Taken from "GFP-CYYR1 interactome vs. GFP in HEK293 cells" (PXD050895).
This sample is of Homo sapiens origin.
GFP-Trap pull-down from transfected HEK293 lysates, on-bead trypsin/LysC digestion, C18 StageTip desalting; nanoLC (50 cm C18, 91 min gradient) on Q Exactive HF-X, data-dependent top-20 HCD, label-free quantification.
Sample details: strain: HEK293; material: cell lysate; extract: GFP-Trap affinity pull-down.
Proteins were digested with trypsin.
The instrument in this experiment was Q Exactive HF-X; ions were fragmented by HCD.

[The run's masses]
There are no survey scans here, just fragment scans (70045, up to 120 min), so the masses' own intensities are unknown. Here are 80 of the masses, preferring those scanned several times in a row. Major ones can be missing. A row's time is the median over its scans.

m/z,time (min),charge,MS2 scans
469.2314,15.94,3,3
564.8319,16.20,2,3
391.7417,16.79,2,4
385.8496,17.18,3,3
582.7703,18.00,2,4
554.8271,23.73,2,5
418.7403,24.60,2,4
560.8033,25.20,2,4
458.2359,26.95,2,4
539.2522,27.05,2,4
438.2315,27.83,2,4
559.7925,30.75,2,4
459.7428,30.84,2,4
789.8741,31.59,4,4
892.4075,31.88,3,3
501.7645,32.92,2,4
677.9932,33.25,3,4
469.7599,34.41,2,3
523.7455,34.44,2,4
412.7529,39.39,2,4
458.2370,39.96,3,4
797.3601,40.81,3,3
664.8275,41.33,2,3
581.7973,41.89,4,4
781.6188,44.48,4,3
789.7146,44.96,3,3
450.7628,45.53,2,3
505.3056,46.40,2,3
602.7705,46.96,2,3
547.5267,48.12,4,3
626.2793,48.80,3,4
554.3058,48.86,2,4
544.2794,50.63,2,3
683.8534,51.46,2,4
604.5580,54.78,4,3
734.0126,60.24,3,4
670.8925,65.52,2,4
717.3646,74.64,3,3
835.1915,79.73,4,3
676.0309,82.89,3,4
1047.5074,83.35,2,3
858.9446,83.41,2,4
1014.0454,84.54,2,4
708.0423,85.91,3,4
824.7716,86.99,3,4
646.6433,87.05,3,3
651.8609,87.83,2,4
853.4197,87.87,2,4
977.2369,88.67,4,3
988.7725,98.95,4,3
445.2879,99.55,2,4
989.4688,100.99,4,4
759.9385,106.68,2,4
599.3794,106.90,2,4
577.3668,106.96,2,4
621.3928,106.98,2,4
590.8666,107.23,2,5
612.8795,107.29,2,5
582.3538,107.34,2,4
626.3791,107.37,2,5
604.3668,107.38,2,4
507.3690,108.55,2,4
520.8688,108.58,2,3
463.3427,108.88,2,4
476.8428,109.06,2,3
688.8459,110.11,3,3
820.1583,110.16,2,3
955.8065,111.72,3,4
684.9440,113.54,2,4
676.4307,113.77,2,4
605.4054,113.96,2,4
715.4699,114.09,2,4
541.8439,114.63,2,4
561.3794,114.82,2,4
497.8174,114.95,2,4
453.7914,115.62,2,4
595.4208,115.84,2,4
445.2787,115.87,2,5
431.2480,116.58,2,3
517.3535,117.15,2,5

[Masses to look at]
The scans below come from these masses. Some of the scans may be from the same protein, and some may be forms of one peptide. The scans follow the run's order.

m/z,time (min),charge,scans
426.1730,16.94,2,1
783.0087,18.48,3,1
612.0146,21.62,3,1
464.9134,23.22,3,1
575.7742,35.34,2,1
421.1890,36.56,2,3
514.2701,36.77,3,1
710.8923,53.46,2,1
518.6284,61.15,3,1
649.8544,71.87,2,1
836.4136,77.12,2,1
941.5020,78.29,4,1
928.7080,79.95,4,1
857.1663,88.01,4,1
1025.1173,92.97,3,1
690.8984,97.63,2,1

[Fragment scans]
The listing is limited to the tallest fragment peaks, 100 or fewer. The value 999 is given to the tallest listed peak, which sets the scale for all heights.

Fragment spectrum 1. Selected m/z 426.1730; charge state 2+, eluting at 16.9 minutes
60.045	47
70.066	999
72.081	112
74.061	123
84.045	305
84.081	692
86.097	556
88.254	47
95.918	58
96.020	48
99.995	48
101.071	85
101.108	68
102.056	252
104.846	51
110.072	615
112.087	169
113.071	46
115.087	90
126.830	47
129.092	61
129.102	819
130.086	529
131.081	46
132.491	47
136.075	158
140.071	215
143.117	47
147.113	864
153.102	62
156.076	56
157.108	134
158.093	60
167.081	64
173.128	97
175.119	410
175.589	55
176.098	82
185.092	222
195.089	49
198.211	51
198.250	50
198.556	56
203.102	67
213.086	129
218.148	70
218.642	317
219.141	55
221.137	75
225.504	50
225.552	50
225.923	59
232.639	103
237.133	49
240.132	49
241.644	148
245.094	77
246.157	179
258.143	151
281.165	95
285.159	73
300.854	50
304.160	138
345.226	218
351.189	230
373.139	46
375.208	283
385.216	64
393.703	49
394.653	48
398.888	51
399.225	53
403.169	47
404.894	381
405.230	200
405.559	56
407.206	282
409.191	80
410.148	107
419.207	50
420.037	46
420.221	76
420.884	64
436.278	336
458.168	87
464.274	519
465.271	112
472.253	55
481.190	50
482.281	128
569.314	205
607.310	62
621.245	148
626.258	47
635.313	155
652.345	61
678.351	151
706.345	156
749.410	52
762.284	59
Peptide call: none found
A peptide near this m/z would explain some peaks: RHGIPM(ox)SHVAR, charge 3, m/z 426.23; its peaks: y1 175.119, y2 246.157, y3 345.226, b3 351.189, b4 464.274, y4 482.281, y5 569.314

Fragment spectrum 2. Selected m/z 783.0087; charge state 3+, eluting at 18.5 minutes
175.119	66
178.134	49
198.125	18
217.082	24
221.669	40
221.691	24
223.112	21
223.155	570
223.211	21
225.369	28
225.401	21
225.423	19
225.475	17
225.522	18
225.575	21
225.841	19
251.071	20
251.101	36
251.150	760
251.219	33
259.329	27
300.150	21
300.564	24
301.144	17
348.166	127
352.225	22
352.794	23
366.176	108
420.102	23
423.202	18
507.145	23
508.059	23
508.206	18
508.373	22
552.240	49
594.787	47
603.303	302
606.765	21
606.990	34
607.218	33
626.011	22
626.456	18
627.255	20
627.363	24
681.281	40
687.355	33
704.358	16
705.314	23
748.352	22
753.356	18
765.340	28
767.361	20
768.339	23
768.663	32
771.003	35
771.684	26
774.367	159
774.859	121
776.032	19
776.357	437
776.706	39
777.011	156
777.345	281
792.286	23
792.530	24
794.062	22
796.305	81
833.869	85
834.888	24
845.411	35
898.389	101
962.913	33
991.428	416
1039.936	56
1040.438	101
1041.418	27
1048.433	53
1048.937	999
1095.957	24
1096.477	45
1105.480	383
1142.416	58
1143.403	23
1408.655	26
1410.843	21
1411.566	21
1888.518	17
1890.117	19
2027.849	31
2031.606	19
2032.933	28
Peptide call: HLDGEEDGSSDQSQASGTTGGRR (probable)
Peak identities:
* 1048.937 = y21(2+)
* 251.150 = b2
* 223.155 = a2
* 776.357 = y16(2+)
* 991.428 = y20(2+)
* 1105.480 = y22(2+)
* 603.303 = y12(2+)
* 777.345 = precursor-18(3+) iso1
* 777.011 = precursor-18(3+)
* 348.166 = b3-18
* 366.176 = b3
* 898.389 = y18(2+)
* 1040.438 = y21-18(2+) iso1
* 833.869 = y17(2+)
* 796.305 = b7
* 175.119 = y1
* 1142.416 = b11
* 1039.936 = y21-18(2+)
* 552.240 = b5
* 594.787 = y12-17(2+)
* 1096.477 = y22-18(2+)
* 681.281 = b6
* 845.411 = y9-17
* 962.913 = y19(2+)
* 687.355 = y7-17
* 767.361 = y16-18(2+)
* 423.202 = b4

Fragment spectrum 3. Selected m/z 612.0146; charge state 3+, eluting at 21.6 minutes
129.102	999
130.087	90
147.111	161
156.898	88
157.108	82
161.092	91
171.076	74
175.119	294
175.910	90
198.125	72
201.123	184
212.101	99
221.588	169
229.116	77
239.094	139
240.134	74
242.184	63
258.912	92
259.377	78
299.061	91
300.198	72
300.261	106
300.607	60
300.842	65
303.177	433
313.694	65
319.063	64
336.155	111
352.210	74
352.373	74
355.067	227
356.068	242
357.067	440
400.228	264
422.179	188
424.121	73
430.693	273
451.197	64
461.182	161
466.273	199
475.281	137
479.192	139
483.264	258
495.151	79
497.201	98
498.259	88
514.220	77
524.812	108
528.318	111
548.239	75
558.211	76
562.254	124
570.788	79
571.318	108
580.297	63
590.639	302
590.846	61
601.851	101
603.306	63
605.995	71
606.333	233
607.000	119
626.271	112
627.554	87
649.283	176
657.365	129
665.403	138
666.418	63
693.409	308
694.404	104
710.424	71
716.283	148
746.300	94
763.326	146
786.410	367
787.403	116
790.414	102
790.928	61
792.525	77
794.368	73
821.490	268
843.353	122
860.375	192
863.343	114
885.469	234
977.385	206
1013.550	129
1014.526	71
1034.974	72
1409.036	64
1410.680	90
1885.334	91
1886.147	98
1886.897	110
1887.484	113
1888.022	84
Peptide call: RPSAAPIKQVEEKPQR (confident)
Peak identities:
* 303.177 = y2
* 786.410 = y6
* 693.409 = b7
* 175.119 = y1
* 821.490 = b8
* 400.228 = y3
* 483.264 = b5
* 885.469 = y7
* 606.333 = precursor-17(3+)
* 466.273 = b9-18(2+)
* 665.403 = a7
* 475.281 = b9(2+)
* 1013.550 = y8
* 657.365 = y5
* 528.318 = y4
* 571.318 = y9(2+)
* 524.812 = b10(2+)
* 498.259 = y8-18(2+)
* 157.108 = y1-18
* 240.134 = internal AAP
* 790.928 = y14(2+)

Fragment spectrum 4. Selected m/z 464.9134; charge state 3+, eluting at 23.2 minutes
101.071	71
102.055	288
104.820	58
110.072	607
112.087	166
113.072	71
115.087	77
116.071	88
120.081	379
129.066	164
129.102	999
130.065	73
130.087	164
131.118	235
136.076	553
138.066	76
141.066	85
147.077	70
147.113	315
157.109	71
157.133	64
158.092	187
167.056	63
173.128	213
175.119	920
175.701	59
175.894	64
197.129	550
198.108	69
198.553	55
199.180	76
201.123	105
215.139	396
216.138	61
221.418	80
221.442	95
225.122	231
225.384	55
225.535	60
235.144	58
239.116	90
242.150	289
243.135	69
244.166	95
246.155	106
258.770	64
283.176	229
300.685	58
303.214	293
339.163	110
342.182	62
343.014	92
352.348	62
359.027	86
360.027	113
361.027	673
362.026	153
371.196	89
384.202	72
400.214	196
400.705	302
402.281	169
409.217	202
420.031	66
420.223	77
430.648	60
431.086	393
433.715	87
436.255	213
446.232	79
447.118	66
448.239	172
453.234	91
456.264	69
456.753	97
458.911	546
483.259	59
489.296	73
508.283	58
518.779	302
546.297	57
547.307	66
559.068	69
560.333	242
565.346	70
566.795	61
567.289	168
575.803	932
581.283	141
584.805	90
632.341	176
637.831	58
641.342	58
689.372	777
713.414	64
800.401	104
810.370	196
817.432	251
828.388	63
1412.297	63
Peptide call: ELNAREDYVKR (confident)
Peak identities:
* 575.803 = y9(2+)
* 175.119 = y1
* 136.076 = imm. Y
* 458.911 = precursor-18(3+)
* 215.139 = a2
* 518.779 = y8(2+)
* 303.214 = y2
* 102.055 = a1
* 225.122 = b2-18
* 283.176 = y4(2+)
* 810.370 = b7-18
* 158.092 = y1-17
* 632.341 = y10(2+)
* 402.281 = y3
* 567.289 = b5-17
* 112.087 = imm. R-17
* 339.163 = b3-18
* 384.202 = y9(3+)
* 157.109 = y1-18
* 565.346 = y4
* 243.135 = b2
* 828.388 = b7
* 566.795 = y9-18(2+)
* 483.259 = y7(2+)

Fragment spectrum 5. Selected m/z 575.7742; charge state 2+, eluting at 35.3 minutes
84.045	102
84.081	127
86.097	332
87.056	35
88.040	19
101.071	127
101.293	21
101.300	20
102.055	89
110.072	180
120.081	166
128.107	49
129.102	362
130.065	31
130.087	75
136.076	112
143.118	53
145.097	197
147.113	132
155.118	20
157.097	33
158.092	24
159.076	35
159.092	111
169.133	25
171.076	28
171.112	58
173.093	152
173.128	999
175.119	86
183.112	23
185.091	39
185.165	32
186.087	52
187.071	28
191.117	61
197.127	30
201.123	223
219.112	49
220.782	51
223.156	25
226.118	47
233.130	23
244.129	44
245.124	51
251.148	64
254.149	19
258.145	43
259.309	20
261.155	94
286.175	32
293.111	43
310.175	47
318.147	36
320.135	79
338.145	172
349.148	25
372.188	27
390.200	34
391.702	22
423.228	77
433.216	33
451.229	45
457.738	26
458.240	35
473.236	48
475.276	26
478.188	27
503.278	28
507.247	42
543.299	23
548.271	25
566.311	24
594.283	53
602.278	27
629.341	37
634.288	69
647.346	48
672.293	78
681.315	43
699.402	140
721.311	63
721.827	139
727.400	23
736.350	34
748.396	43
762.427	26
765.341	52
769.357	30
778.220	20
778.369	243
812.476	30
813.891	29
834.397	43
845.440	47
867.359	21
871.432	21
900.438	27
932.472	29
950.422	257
Peptide call: TVGQYEYYK (confident)
Peak identities:
* 173.128 = a2
* 129.102 = y1-18
* 950.422 = y7
* 201.123 = b2
* 147.113 = y1
* 84.081 = imm. K-17
* 101.071 = imm. Q
* 136.076 = imm. Y
* 84.045 = imm. E-18
* 102.055 = imm. E
* 130.087 = y1-17
* 765.341 = y5
* 473.236 = y3
* 310.175 = y2
* 258.145 = b3
* 478.188 = internal GQYE
* 602.278 = y4
* 349.148 = internal GQY
* 183.112 = b2-18
Probable second peptide in the scan: AFSPTTVNTGR, charge 2, m/z 575.80; its peaks: y1 175.119, b2 219.112, y6 647.346, y7 748.396, y8 845.440, y9 932.472

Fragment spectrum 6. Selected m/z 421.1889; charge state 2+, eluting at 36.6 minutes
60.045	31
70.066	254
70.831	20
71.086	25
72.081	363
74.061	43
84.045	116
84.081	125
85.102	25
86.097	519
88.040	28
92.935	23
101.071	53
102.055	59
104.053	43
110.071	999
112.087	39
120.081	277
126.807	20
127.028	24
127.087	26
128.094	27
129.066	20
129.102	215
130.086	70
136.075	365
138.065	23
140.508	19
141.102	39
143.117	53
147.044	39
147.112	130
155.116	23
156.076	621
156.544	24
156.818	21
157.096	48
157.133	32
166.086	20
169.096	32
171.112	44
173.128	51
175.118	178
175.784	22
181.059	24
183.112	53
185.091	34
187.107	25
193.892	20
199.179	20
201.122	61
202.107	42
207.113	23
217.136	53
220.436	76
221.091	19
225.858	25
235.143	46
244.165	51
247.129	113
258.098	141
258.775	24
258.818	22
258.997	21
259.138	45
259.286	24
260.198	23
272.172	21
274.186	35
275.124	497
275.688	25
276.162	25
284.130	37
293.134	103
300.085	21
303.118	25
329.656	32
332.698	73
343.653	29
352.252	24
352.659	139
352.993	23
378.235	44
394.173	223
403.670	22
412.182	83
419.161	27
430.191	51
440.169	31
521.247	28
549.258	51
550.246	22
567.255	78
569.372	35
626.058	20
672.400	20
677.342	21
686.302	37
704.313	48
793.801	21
Peptide call: no peptide assigned

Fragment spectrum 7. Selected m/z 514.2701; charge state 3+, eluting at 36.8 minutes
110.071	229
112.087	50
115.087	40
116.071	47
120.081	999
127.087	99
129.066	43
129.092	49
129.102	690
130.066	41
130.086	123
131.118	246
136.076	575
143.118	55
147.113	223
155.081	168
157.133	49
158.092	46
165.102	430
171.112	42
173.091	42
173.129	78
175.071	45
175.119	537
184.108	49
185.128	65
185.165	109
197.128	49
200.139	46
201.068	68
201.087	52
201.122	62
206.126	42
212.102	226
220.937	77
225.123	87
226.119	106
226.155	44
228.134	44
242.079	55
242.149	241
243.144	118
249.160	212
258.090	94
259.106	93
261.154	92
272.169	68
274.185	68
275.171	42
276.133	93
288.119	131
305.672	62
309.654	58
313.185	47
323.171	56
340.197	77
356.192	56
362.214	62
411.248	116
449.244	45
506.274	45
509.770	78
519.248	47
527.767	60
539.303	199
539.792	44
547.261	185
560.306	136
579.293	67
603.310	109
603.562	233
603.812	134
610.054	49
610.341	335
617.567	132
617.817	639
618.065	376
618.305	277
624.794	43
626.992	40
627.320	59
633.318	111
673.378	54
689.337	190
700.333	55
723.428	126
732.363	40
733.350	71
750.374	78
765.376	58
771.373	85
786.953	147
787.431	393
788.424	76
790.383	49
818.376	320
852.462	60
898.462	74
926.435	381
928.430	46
Peptide call: RFQDAAELAQHVR (confident)
Peak identities:
* 120.081 = imm. F
* 175.119 = y1
* 610.341 = y5
* 818.376 = b7
* 618.305 = b5
* 110.071 = imm. H
* 539.303 = y4
* 689.337 = b6
* 547.261 = b4
* 723.428 = y6
* 411.248 = y3
* 274.185 = y2
* 362.214 = y6(2+)
* 305.672 = y5(2+)
* 852.462 = y7
* 309.654 = b5(2+)
* 112.087 = imm. R-17
* 790.383 = a7
* 313.185 = internal LAQ
* 158.092 = y1-17
* 206.126 = y3(2+)

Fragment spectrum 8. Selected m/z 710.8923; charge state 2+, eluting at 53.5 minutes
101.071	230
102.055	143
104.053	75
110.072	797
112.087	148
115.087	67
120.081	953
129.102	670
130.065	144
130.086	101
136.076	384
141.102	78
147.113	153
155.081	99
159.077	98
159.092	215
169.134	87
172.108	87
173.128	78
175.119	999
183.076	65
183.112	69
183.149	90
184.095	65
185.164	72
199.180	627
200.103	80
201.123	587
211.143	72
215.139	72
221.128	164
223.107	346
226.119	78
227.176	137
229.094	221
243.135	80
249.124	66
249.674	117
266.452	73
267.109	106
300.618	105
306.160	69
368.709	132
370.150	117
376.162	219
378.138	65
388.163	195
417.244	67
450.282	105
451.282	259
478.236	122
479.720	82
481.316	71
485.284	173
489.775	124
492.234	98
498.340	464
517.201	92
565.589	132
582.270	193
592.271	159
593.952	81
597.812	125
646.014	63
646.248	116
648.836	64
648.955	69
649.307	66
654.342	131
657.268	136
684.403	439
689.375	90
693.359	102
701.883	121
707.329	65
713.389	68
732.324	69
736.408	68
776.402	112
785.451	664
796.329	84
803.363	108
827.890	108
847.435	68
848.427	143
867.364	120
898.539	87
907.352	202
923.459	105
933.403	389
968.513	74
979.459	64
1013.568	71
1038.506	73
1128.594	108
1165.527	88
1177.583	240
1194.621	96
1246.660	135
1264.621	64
Peptide call: LISEIEYRLER (confident)
Peak identities:
* 175.119 = y1
* 199.180 = a2
* 136.076 = imm. Y
* 1177.583 = y9-17
* 112.087 = imm. R-17
* 848.427 = b7
* 102.055 = imm. E
* 227.176 = b2
* 1246.660 = b10
* 368.709 = y5(2+)
* 654.342 = y10(2+)
* 597.812 = y9(2+)
* 489.775 = y7(2+)
* 701.883 = precursor-18(2+)
* 1194.621 = y9
* 847.435 = y6-18
* 736.408 = y5
* 417.244 = y3
Probable second peptide in the scan: SYHEEFNPPKEPMKDDITGEPLIR, charge 4, m/z 711.35; its peaks: b3 388.163, y4 498.340, b4 517.201, b5 646.248, y6 684.403, y7 785.451, y8 898.539, b7 907.352, y9 1013.568, y10 1128.594

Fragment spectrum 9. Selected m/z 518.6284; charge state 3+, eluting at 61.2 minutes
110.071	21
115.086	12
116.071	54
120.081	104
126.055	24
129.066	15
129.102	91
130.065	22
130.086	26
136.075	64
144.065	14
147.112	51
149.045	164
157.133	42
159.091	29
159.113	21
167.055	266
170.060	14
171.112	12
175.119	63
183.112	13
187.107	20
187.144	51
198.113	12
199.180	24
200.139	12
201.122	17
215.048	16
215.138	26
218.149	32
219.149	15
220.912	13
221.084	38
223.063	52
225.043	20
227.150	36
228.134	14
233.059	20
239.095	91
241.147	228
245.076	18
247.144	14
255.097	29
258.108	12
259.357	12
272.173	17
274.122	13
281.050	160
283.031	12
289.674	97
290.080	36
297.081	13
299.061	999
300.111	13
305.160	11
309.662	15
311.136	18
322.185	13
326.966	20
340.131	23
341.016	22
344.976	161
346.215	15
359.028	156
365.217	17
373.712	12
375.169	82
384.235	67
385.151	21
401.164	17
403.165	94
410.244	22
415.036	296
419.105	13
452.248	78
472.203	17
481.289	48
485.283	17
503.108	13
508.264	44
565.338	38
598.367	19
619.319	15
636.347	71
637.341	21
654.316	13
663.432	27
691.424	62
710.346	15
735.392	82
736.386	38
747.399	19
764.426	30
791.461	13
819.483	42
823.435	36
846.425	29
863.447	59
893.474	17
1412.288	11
Peptide call: VRGAPPLQVQWFR (confident)
Peak identities:
* 241.147 = b5(2+)
* 120.081 = b2-17(2+)
* 289.674 = b6(2+)
* 735.392 = y5
* 384.235 = b4
* 175.119 = y1
* 691.424 = b7
* 863.447 = y6
* 481.289 = b5
* 508.264 = y3
* 819.483 = b8
* 159.091 = imm. W
* 846.425 = y6-17
* 663.432 = a7
* 410.244 = b8(2+)
* 346.215 = b7(2+)
* 322.185 = y2
* 305.160 = y2-17

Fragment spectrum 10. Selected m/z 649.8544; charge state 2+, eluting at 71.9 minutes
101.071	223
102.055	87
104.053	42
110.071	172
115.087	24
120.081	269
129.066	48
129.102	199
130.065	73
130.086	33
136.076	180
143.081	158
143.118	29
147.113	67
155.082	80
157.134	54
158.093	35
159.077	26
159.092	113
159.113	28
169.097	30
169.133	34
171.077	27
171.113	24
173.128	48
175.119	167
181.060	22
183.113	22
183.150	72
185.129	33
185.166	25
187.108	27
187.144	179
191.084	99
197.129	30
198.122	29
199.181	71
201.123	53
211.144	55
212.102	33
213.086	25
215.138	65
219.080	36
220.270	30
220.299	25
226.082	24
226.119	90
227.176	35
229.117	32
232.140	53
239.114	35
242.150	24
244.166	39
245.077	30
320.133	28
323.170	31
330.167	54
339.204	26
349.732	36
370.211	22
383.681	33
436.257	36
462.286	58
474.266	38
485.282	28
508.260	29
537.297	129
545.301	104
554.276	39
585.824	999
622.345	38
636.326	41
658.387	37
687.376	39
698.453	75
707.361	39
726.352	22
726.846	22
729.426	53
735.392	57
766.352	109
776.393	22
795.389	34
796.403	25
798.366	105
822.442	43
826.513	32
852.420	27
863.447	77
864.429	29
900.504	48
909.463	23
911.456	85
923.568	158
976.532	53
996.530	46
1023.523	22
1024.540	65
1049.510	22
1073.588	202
Compared with scan 9, this peptide measures about 255.17 Da lighter. The peaks in common include scan 9's y1, y3, y5 and y6. Shifted by that mass: that scan's b4 to 129.066 (b2 here), b5 to 226.119 (b3 here), b7 to 436.257 (b5 here).
Peptide call: GAPPLQVQWFR (confident)
Peak identities:
* 585.824 = y9(2+)
* 120.081 = imm. F
* 101.071 = a2
* 1073.588 = y8
* 175.119 = y1
* 537.297 = y8(2+)
* 159.092 = imm. W
* 226.119 = b3
* 863.447 = y6
* 735.392 = y5
* 976.532 = y7
* 129.066 = b2
* 636.326 = y4
* 436.257 = b5
* 158.093 = y1-17
* 323.170 = b4
* 198.122 = a3
* 508.260 = y3
* 339.204 = internal PLQ
Probable second peptide in the scan: SMDELNHDFQALALEGR, charge 3, m/z 649.31; its peaks: b2 219.080, y2 232.140, y4 474.266, y5 545.301, y6 658.387, y7 729.426

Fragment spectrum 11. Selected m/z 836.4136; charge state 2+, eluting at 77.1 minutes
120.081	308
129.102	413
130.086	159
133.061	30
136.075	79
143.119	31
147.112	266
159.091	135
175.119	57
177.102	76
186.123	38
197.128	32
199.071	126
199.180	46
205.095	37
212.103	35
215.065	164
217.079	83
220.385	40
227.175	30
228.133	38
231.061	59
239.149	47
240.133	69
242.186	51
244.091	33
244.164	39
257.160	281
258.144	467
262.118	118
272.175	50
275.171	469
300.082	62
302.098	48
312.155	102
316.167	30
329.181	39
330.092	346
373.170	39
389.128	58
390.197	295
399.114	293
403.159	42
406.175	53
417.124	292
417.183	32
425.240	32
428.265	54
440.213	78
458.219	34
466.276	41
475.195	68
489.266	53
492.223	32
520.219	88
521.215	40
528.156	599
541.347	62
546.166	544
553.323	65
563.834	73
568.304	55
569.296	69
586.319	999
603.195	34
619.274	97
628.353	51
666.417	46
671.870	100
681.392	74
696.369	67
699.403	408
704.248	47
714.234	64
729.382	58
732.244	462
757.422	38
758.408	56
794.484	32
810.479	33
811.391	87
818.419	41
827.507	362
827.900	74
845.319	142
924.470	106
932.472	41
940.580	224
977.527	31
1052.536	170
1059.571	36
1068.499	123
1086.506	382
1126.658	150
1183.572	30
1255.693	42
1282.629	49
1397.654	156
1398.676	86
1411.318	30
Peptide call: (ac)-GDDSEWLKLPVDQK (confident)
Peak identities:
* 586.319 = y5
* 528.156 = b5-18
* 546.166 = b5
* 275.171 = y2
* 258.144 = y2-17
* 732.244 = b6
* 129.102 = y1-18
* 699.403 = y6
* 1086.506 = b9
* 330.092 = b3
* 390.197 = y3
* 399.114 = b4-18
* 417.124 = b4
* 257.160 = y2-18
* 147.112 = y1
* 940.580 = y8
* 215.065 = b2
* 130.086 = y1-17
* 1397.654 = b12
* 1126.658 = y9
* 159.091 = imm. W
* 199.071 = internal SE-18
* 1068.499 = b9-18
* 312.155 = internal PVD
* 671.870 = y11(2+)
* 217.079 = internal SE
* 440.213 = internal PVDQ
* 681.392 = y6-18
* 827.900 = precursor-17(2+)
* 563.834 = y9(2+)
* 569.296 = y5-17
* 714.234 = b6-18
* 541.347 = internal WLKL
* 231.061 = internal DD
* 389.128 = a4
* 729.382 = y12(2+)
* 568.304 = y5-18
* 428.265 = internal WLK
* 489.266 = y4
* 242.186 = internal LK
* 628.353 = y10(2+)
* 1282.629 = b11
* 302.098 = a3
* 704.248 = a6
* 1255.693 = y10
* 403.159 = internal SEW
* 373.170 = y3-17
* 244.091 = internal DQ
* 197.128 = internal PV
* 425.240 = internal LPVD

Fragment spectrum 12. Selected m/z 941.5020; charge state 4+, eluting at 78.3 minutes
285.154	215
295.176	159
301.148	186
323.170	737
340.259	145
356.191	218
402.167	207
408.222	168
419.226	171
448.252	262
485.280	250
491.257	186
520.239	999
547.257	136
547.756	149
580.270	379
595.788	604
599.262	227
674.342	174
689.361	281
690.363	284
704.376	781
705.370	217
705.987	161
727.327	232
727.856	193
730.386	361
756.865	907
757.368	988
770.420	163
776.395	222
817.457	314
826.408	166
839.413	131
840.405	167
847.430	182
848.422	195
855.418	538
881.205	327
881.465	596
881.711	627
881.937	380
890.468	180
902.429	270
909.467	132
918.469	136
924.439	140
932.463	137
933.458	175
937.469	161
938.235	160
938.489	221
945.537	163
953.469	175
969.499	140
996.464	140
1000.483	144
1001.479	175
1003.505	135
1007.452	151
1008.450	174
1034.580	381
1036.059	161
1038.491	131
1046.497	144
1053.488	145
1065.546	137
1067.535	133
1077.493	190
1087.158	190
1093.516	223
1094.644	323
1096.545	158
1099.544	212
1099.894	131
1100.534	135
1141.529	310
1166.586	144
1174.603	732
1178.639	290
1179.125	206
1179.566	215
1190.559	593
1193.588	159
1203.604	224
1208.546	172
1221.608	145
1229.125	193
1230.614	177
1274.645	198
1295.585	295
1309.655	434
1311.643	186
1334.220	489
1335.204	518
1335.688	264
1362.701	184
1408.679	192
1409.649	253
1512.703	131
Peptide call: IQPKEEDQKPLTSSNPVLELELAEEKLPMTLSR (probable)
Peak identities:
* 704.376 = y6
* 1174.603 = y31(3+)
* 1334.220 = y24(2+)
* 1034.580 = y18(2+)
* 881.205 = y31(4+)
* 817.457 = y7
* 1178.639 = y21(2+)
* 1099.544 = y29(3+)
* 1274.645 = y11
* 848.422 = b15(2+)
* 1229.125 = y22(2+)
* 840.405 = b7
* 945.537 = y8
* 937.469 = b17-18(2+)
* 1193.588 = b10
* 1096.545 = b9
* 1067.535 = b19(2+)
* 839.413 = b15-18(2+)

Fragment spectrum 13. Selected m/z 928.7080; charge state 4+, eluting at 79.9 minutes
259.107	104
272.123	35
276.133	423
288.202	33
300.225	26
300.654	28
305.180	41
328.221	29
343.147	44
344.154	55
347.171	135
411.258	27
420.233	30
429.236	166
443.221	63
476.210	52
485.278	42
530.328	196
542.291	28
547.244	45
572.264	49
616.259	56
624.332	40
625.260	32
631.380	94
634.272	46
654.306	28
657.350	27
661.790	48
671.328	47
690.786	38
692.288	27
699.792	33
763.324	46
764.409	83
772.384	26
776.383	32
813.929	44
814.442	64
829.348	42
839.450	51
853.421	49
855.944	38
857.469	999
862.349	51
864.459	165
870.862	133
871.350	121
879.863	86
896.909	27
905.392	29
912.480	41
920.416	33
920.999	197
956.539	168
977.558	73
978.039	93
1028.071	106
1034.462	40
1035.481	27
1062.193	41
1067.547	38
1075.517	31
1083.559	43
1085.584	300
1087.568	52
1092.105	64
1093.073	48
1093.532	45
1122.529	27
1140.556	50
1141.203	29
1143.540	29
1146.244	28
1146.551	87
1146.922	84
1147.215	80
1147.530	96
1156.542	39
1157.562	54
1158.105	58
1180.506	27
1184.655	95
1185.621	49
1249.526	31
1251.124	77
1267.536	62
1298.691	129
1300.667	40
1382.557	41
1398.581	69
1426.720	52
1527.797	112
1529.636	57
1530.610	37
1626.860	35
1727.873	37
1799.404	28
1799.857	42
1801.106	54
Peptide call: FQAEASEKDSSSMMQTLLTVTQNVEVPETPKASK (confident)
Peak identities:
* 857.469 = y8
* 276.133 = b2
* 1085.584 = y10
* 920.999 = y17(2+)
* 530.328 = y5
* 956.539 = y9
* 429.236 = y8(2+)
* 864.459 = y16(2+)
* 347.171 = b3
* 870.862 = b16-18(2+)
* 1298.691 = y12
* 871.350 = b16-17(2+)
* 1527.797 = y14
* 1028.071 = y19(2+)
* 259.107 = b2-17
* 1184.655 = y11
* 631.380 = y6
* 879.863 = b16(2+)
* 764.409 = y14(2+)
* 977.558 = y18(2+)
* 1398.581 = b13
* 1092.105 = y20(2+)
* 443.221 = internal VTQN
* 1267.536 = b12
* 1529.636 = b14
* 344.154 = internal TQN
* 476.210 = b4
* 839.450 = y8-18
* 634.272 = b6
* 763.324 = b7
* 547.244 = b5
* 813.929 = y15(2+)
* 829.348 = b15(2+)
* 912.480 = y17-17(2+)
* 305.180 = y3
* 1034.462 = b19-18(2+)
* 624.332 = internal PETPKA
* 855.944 = y16-17(2+)
* 690.786 = b13-18(2+)
* 1626.860 = y15
* 272.123 = internal AEA
* 699.792 = b13(2+)
* 625.260 = b12-18(2+)
* 1249.526 = b12-18
* 420.233 = y8-18(2+)
* 1143.540 = b21(2+)
* 328.221 = internal TLL
* 1146.244 = y32(3+)
* 1180.506 = b11

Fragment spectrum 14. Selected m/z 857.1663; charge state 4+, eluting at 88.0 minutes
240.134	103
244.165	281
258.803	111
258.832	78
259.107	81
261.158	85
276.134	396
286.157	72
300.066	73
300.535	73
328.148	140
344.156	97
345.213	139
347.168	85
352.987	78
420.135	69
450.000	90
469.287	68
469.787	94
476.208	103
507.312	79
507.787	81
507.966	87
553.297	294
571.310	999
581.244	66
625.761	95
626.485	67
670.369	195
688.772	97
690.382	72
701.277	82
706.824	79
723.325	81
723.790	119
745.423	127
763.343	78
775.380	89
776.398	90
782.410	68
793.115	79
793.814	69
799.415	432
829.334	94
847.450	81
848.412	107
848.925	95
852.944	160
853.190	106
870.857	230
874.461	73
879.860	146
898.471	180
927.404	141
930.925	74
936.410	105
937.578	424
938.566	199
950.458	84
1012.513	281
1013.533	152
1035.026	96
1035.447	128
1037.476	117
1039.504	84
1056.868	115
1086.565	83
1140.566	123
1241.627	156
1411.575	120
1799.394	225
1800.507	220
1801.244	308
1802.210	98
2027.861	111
Relative to scan 13, this peptide measures about 286.17 Da lighter. The peaks in common include that scan's b2, b3, b4, b15(2+) and b16(2+). Shifted by that mass, divided by the ion's charge: that scan's y5 to 244.165 (y2 here), y6 to 345.213 (y3 here), y8 to 571.310 (y5 here), y8(2+) to 286.157 (y5(2+) here), y9 to 670.369 (y6 here).
Peptide call: FQAEASEKDSSSMMQTLLTVTQNVEVPETPK (probable)
Peak identities:
* 571.310 = y5
* 799.415 = y7
* 276.134 = b2
* 553.297 = y5-18
* 244.165 = y2
* 1012.513 = y9
* 870.857 = b16-18(2+)
* 670.369 = y6
* 898.471 = y8
* 1241.627 = y11
* 879.860 = b16(2+)
* 927.404 = b17-18(2+)
* 328.148 = internal PET
* 345.213 = y3
* 1140.566 = y10
* 936.410 = b17(2+)
* 476.208 = b4
* 344.156 = internal TQN
* 625.761 = b12-17(2+)
* 829.334 = b15(2+)
* 347.168 = b3
* 259.107 = b2-17
* 286.157 = y5(2+)

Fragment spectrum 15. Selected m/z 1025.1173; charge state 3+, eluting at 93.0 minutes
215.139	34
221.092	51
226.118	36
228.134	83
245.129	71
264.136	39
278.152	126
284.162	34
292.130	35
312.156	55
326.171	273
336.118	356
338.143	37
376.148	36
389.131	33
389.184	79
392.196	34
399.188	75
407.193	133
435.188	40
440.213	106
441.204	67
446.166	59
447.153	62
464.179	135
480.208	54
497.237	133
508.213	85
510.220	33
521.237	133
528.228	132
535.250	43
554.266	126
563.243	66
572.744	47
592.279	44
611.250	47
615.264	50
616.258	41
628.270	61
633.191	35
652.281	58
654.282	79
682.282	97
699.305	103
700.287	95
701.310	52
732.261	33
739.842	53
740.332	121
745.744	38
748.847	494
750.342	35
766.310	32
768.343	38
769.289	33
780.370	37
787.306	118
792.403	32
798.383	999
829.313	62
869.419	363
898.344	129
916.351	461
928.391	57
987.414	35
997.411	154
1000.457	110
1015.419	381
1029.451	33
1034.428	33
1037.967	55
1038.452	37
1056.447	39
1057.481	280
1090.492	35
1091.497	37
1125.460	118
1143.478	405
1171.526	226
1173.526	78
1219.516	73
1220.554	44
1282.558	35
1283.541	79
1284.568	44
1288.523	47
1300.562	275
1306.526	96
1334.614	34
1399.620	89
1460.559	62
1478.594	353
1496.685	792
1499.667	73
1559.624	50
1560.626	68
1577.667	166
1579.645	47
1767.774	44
Peptide call: SPVDESGDEVQYGDVPVENGMAPFFEMK (confident)
Peak identities:
* 798.383 = y6
* 1496.685 = y13
* 748.847 = y13(2+)
* 916.351 = b9
* 1143.478 = b11
* 1015.419 = b10
* 869.419 = y7
* 336.118 = internal YGD
* 1478.594 = b14
* 1057.481 = y9
* 1300.562 = y11
* 326.171 = internal PVE
* 1171.526 = y10
* 1577.667 = b15
* 997.411 = b10-18
* 464.179 = internal QYGD
* 521.237 = internal PFFE
* 407.193 = y3
* 497.237 = internal PVENG
* 528.228 = b5
* 898.344 = b9-18
* 554.266 = y4
* 278.152 = y2
* 740.332 = y13-17(2+)
* 1125.460 = b11-18
* 787.306 = b8
* 1000.457 = y8
* 440.213 = internal PVEN
* 1306.526 = b12
* 1399.620 = y12
* 228.134 = internal VQ
* 389.184 = y3-18
* 1283.541 = y11-17
* 654.282 = b7-18
* 399.188 = b4
* 245.129 = internal PF
* 1560.626 = b15-17
* 1460.559 = b14-18
* 628.270 = internal PVENGM
* 652.281 = internal PFFEM
* 312.156 = internal PVD
* 739.842 = y13-18(2+)
* 221.092 = internal YG
* 1559.624 = b15-18
* 615.264 = b6
* 1288.523 = b12-18
* 1767.774 = y16
* 435.188 = internal YGDV
* 264.136 = internal QY-28
* 780.370 = y6-18
* 292.130 = internal QY
* 1282.558 = y11-18
* 284.162 = b3
* 392.196 = internal PFF
* 389.131 = internal DESG
* 510.220 = b5-18
* 769.289 = b8-18

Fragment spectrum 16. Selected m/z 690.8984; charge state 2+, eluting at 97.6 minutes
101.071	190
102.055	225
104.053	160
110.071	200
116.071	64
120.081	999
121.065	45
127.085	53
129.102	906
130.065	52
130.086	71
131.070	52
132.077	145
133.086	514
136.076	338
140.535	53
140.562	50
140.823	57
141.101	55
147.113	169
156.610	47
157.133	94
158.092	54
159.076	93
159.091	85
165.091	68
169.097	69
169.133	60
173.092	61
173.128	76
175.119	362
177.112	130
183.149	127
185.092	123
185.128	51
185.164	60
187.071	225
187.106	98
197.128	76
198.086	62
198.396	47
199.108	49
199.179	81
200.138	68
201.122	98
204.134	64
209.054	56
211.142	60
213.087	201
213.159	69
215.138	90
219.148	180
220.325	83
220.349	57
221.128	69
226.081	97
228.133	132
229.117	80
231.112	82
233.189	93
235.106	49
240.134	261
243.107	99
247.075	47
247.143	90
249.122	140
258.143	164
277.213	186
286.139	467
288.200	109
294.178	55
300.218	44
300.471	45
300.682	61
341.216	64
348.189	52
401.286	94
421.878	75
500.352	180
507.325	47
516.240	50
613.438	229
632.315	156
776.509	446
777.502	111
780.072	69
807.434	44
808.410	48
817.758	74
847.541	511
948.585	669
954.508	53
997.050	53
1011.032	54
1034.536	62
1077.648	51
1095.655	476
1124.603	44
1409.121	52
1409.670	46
Peptide call: ADVFTAYIVLLR (confident)
Peak identities:
* 120.081 = imm. F
* 948.585 = y8
* 847.541 = y7
* 1095.655 = y9
* 286.139 = b3
* 776.509 = y6
* 175.119 = y1
* 136.076 = imm. Y
* 613.438 = y5
* 187.071 = b2
* 500.352 = y4
* 258.143 = a3
* 288.200 = y2
* 401.286 = y3
* 159.076 = a2
* 158.092 = y1-17
* 348.189 = internal VFT
* 1077.648 = y9-18
* 516.240 = b5-18

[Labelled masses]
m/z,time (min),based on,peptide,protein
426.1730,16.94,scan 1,not assigned,-
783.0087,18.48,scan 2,HLDGEEDGSSDQSQASGTTGGRR,MAGED2
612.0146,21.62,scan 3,RPSAAPIKQVEEKPQR,CKAP5
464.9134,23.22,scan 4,ELNAREDYVKR,PRPF18
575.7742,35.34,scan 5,TVGQYEYYK,EFNB2
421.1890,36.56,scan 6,not assigned,-
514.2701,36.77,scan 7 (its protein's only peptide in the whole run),RFQDAAELAQHVR,ZNF580 (rests on one peptide)
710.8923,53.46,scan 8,LISEIEYRLER,PALLD
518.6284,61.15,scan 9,VRGAPPLQVQWFR,PALLD
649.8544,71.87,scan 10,GAPPLQVQWFR,PALLD
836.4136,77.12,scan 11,(ac)-GDDSEWLKLPVDQK,CKAP5
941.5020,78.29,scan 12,IQPKEEDQKPLTSSNPVLELELAEEKLPMTLSR,PRPF18
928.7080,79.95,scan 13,FQAEASEKDSSSMMQTLLTVTQNVEVPETPKASK,MAGED2
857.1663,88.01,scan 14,FQAEASEKDSSSMMQTLLTVTQNVEVPETPK,MAGED2
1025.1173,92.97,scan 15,SPVDESGDEVQYGDVPVENGMAPFFEMK,PALLD
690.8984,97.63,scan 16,ADVFTAYIVLLR,CAND2

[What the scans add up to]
- Scans 2, 13 and 14: 3 peptides of Melanoma-associated antigen D2 (MAGED2, Q9UNF1). These scans cover residues 14-47 and 182-204 of its 606 residues.
- Scans 3 and 11: 2 peptides of Cytoskeleton-associated protein 5 (CKAP5, Q14008). These scans cover residues 2-15 and 1426-1441 of its 2032 residues.
- Scans 4 and 12: 2 peptides of Pre-mRNA-splicing factor 18 (PRPF18, Q99633). These scans cover residues 49-81 and 202-212 of its 342 residues.
- Scans 8, 9, 10 and 15: 4 peptides of Palladin (PALLD, Q8WX93). These scans cover residues 464-476 and 968-1006 of its 1383 residues.